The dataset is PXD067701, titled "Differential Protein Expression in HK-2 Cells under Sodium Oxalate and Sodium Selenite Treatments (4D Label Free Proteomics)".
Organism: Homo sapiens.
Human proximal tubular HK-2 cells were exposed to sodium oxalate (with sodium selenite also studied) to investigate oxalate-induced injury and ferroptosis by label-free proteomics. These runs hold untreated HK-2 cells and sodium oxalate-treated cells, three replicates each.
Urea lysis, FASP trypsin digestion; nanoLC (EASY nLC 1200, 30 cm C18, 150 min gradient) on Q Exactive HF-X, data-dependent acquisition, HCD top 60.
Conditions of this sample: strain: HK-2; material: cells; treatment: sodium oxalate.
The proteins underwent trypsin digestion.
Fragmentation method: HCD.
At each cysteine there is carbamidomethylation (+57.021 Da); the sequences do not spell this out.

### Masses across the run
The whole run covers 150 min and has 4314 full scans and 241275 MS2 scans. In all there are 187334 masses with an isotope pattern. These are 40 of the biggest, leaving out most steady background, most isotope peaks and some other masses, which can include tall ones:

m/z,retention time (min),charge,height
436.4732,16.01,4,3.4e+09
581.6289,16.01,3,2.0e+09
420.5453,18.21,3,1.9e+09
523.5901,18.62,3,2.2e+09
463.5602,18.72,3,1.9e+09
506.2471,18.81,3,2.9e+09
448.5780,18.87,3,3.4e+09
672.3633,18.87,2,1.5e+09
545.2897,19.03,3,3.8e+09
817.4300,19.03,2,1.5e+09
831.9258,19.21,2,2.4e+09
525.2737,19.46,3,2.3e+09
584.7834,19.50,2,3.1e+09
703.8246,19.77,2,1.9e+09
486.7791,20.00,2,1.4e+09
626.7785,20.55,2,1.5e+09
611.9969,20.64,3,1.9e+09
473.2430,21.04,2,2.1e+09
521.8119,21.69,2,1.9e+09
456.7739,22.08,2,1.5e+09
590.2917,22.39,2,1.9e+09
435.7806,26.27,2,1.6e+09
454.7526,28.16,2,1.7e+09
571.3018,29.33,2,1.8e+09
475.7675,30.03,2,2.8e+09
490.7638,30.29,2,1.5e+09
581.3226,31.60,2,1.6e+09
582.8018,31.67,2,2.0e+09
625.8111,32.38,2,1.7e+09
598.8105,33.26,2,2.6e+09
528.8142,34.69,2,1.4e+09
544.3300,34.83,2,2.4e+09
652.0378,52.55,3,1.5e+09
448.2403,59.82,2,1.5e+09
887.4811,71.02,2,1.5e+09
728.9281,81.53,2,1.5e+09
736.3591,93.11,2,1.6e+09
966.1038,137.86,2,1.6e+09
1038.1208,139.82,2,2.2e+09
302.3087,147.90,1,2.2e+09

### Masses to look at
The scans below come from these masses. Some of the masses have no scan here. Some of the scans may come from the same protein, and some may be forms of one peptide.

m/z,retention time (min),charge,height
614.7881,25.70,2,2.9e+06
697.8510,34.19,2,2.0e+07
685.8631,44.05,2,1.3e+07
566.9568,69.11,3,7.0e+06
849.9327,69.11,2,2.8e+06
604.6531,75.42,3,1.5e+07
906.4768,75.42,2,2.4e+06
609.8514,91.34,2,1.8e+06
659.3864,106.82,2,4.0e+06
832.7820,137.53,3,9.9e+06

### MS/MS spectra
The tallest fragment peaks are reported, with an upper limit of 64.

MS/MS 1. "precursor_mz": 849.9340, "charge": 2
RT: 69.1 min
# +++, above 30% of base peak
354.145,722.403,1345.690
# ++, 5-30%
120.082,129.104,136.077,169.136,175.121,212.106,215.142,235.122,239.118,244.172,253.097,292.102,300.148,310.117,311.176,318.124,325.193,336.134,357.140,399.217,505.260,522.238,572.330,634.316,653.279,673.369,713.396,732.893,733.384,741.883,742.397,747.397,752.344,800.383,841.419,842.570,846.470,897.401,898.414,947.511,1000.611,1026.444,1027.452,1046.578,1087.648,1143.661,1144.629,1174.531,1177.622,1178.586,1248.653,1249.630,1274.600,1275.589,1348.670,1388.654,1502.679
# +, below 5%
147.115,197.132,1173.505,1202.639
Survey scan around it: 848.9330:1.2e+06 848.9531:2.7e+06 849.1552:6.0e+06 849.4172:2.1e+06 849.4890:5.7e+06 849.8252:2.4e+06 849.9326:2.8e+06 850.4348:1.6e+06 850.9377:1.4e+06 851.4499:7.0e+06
Interpretation: DTHPAMVTVLEMGAAR
Estimated confidence: very strong
Source protein: Heat shock protein 75 kDa, mitochondrial (TRAP1, Q12931)
What each peak is: 175.121 is y1+, 336.134 is b3-H2O+, 354.145 is b3+, 505.260 is y5+, 522.238 is b5+, 634.316 is y6+, 653.279 is b6+, 673.369 is y13++, 732.893 is y14-H2O++, 733.384 is y14-NH3++, 741.883 is y14++, 747.397 is y7+, 752.344 is b7+, 841.419 is prec-NH3++, 846.470 is y8+, 947.511 is y9+, 1046.578 is y10+, 1177.622 is y11+, 1248.653 is y12+, 1345.690 is y13+

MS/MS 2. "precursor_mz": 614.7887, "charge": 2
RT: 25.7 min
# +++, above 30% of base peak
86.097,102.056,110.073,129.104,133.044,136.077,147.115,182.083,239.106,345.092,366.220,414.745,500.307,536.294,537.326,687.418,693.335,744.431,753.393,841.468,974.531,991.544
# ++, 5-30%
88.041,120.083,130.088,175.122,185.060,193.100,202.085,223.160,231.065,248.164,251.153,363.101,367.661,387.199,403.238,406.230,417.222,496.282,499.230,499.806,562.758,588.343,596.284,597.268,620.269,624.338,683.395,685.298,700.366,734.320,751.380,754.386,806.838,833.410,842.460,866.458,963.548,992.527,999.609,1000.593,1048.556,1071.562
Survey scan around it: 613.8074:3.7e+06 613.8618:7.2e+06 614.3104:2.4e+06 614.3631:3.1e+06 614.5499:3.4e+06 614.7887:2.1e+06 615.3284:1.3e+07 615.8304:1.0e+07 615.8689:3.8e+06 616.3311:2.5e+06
Interpretation: DSCIEAFGTTK
Estimated confidence: strong
Source protein: DNA-directed RNA polymerase I subunit RPA49 (POLR1E, Q9GZS1)
What each peak is: 86.097 is immonium L/I, 88.041 is a1+, 102.056 is immonium E, 120.083 is immonium F, 129.104 is y1-H2O+, 130.088 is y1-NH3+, 133.044 is immonium C(cam), 147.115 is y1+, 185.060 is b2-H2O+, 248.164 is y2+, 345.092 is b3-H2O+, 363.101 is b3+, 406.230 is y4+, 624.338 is y6+, 753.393 is y7+, 866.458 is y8+

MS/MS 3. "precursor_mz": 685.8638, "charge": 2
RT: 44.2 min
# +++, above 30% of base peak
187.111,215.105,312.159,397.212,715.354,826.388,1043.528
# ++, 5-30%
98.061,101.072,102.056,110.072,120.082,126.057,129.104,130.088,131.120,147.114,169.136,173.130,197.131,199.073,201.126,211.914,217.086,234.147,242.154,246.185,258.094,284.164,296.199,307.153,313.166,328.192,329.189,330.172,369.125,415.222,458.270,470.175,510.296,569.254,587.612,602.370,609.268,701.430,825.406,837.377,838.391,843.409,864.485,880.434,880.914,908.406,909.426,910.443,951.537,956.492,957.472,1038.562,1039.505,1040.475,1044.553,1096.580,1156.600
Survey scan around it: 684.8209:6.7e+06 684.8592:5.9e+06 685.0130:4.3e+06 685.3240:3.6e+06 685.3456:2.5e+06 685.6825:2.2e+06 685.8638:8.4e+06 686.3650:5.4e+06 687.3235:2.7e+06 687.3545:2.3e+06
Interpretation: DVISIQPCPDVK
Estimated confidence: very strong
Source protein: Transitional endoplasmic reticulum ATPase (VCP, P55072)
What each peak is: 101.072 is immonium Q, 129.104 is y1-H2O+, 130.088 is y1-NH3+, 147.114 is y1+, 173.130 is internal-IS-CO, 187.111 is a2+, 201.126 is internal-IS, 215.105 is b2+, 242.154 is internal-IQ, 246.185 is y2+, 258.094 is internal-PC, 312.159 is internal-PDV, 328.192 is b3+, 397.212 is b4-H2O+, 415.222 is b4+, 458.270 is y4+, 470.175 is internal-PCPD, 510.296 is b5-H2O+, 715.354 is y6+, 825.406 is y7-H2O+, 826.388 is y7-NH3+, 843.409 is y7+, 956.492 is y8+, 1043.528 is y9+, 1156.600 is y10+

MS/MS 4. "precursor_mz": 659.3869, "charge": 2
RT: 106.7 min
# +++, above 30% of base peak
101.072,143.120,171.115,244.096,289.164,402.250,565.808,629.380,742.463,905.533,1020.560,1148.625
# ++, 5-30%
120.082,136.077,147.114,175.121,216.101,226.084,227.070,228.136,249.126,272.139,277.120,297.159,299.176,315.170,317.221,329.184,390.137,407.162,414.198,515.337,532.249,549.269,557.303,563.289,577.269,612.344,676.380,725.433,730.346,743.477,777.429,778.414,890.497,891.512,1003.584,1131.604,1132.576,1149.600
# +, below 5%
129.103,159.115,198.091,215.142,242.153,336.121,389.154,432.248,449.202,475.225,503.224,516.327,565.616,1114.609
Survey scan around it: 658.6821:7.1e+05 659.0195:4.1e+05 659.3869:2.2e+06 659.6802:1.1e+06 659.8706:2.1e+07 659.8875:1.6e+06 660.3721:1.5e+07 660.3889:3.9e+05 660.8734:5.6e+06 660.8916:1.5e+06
Interpretation: VSQLLTLMDGLK
Estimated confidence: strong
Source protein: Transitional endoplasmic reticulum ATPase (VCP, P55072)
What each peak is: 101.072 is immonium Q, 129.103 is y1-H2O+, 147.114 is y1+, 159.115 is a2+, 297.159 is b3-H2O+, 315.170 is b3+, 317.221 is y3+, 432.248 is y4+, 563.289 is y5+, 676.380 is y6+, 777.429 is y7+, 890.497 is y8+, 1003.584 is y9+, 1114.609 is y10-NH3+

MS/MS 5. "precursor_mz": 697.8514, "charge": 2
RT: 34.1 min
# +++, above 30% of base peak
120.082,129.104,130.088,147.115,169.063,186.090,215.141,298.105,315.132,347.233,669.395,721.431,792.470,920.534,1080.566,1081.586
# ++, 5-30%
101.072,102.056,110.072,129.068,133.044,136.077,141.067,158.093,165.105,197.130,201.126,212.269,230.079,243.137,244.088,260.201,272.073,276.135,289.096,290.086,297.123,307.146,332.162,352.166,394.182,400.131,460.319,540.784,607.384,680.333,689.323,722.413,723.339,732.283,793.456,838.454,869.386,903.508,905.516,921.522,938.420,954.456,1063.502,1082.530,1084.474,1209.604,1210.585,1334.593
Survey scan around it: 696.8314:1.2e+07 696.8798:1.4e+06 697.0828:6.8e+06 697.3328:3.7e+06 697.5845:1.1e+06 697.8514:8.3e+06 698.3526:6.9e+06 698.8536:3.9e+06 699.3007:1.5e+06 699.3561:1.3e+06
Interpretation: ANECQANFISIK
Estimated confidence: very strong
Source protein: Transitional endoplasmic reticulum ATPase (VCP, P55072)
What each peak is: 101.072 is immonium Q, 102.056 is immonium E, 120.082 is immonium F, 129.104 is y1-H2O+, 130.088 is y1-NH3+, 133.044 is immonium C(cam), 147.115 is y1+, 158.093 is a2+, 169.063 is b2-NH3+, 186.090 is b2+, 201.126 is internal-IS, 260.201 is y2+, 272.073 is internal-EC-H2O, 290.086 is internal-EC, 297.123 is b3-H2O+, 298.105 is b3-NH3+, 315.132 is b3+, 347.233 is y3+, 460.319 is y4+, 540.784 is y9++, 607.384 is y5+, 721.431 is y6+, 792.470 is y7+, 903.508 is y8-NH3+, 920.534 is y8+, 1080.566 is y9+, 1209.604 is y10+

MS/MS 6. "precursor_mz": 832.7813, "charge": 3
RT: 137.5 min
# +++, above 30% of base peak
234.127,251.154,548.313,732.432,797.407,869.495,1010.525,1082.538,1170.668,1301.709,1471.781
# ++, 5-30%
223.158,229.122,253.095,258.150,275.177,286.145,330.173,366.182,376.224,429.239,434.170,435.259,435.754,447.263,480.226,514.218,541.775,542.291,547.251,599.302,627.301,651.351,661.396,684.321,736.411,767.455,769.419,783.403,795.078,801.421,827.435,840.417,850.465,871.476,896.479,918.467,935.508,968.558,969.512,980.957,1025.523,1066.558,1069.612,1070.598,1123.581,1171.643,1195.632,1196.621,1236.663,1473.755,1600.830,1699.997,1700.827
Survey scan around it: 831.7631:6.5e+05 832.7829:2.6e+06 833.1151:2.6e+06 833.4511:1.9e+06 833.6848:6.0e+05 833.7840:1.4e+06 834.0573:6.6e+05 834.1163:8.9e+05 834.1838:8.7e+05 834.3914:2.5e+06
Interpretation: SLLDLPEQDAQHLPRREPEPR
Estimated confidence: strong
Source protein: Homeobox protein Nkx-2.8 (NKX2-8, O15522)
What each peak is: 429.239 is b4+, 627.301 is y5+, 783.403 is y6+, 896.479 is b8+, 935.508 is b16++, 1025.523 is y17-H2O++, 1082.538 is b10+, 1196.621 is y20-NH3++, 1600.830 is y13+

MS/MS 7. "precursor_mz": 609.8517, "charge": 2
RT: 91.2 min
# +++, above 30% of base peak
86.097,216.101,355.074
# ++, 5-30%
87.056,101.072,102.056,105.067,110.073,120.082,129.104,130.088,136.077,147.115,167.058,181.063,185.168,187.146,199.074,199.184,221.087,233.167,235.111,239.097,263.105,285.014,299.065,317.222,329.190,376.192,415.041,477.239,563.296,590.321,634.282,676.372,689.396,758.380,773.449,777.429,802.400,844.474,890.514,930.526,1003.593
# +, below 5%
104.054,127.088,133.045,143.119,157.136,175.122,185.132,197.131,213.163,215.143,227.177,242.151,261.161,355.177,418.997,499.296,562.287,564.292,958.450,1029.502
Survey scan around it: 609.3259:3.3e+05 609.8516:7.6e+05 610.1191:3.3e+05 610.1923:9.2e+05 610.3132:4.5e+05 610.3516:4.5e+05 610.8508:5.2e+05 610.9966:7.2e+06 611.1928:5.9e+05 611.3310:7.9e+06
Against scan 4, this peptide measures about 99.07 Da lighter. The peaks in common include scan 4's y1+, y3+, y5+, y6+, y7+, y8+ and y9+. Moved by the same mass: scan 4's b3+ to 216.101 (b2+ here).
Interpretation: SQLLTLMDGLK
Estimated confidence: very strong
Source protein: Transitional endoplasmic reticulum ATPase (VCP, P55072)
What each peak is: 86.097 is immonium L/I, 101.072 is immonium Q, 104.054 is immonium M, 129.104 is y1-H2O+, 130.088 is y1-NH3+, 147.115 is y1+, 199.074 is b2-NH3+, 216.101 is b2+, 317.222 is y3+, 329.190 is b3+, 563.296 is y5+, 676.372 is y6+, 777.429 is y7+, 890.514 is y8+, 1003.593 is y9+

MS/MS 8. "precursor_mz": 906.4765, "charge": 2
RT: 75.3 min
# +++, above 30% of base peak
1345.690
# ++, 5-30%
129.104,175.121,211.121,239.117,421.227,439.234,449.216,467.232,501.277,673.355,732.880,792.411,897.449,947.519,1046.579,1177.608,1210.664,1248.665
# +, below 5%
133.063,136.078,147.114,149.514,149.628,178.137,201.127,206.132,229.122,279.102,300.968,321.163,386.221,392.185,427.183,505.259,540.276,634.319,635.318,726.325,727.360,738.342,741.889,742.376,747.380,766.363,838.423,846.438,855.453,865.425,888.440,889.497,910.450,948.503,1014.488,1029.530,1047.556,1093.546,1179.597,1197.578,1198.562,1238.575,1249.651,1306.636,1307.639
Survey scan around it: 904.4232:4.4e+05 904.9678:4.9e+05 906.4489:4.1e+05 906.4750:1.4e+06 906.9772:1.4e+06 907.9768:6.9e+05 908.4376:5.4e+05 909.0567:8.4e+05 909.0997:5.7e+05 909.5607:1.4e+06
Against scan 1, this peptide measures about 113.09 Da heavier. The peaks in common include that scan's y7+, y9+, y10+, y11+, y12+, y13+, y13++ and y14++. Shifted by that mass: that scan's b3+ to 467.232 (b4+ here), b5+ to 635.318 (b6+ here), b6+ to 766.363 (b7+ here), b7+ to 865.425 (b8+ here).
Interpretation: LDTHPAMVTVLEMGAAR
Estimated confidence: very strong
Source protein: Heat shock protein 75 kDa, mitochondrial (TRAP1, Q12931)
What each peak is: 175.121 is y1+, 201.127 is a2+, 211.121 is internal-TH-CO, 229.122 is b2+, 239.117 is internal-TH, 439.234 is a4+, 449.216 is b4-H2O+, 467.232 is b4+, 505.259 is y5+, 635.318 is b6+, 673.355 is y13++, 732.880 is y14-H2O++, 741.889 is y14++, 747.380 is y7+, 766.363 is b7+, 792.411 is y15++, 846.438 is y8+, 865.425 is b8+, 897.449 is prec-H2O++, 947.519 is y9+, 1029.530 is y10-NH3+, 1046.579 is y10+, 1047.556 is b10-H2O+, 1177.608 is y11+, 1248.665 is y12+, 1345.690 is y13+

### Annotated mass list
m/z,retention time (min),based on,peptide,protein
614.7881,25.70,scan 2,DSCIEAFGTTK,POLR1E
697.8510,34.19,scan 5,ANECQANFISIK,VCP
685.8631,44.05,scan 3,DVISIQPCPDVK,VCP
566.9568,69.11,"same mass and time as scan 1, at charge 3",DTHPAMVTVLEMGAAR,TRAP1
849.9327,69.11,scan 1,DTHPAMVTVLEMGAAR,TRAP1
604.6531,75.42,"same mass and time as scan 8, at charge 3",LDTHPAMVTVLEMGAAR,TRAP1
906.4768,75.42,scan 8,LDTHPAMVTVLEMGAAR,TRAP1
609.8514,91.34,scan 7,SQLLTLMDGLK,VCP
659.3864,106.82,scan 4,VSQLLTLMDGLK,VCP
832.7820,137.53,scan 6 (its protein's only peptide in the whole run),SLLDLPEQDAQHLPRREPEPR,NKX2-8 (rests on one peptide)

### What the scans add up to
- Scans 1 and 8: 2 peptides of Heat shock protein 75 kDa, mitochondrial (TRAP1, Q12931). These scans cover residues 603-619 of its 704 residues.
- Scans 3, 4, 5 and 7: 4 peptides of Transitional endoplasmic reticulum ATPase (VCP, P55072). These scans cover residues 98-109, 325-336 and 532-543 of its 806 residues.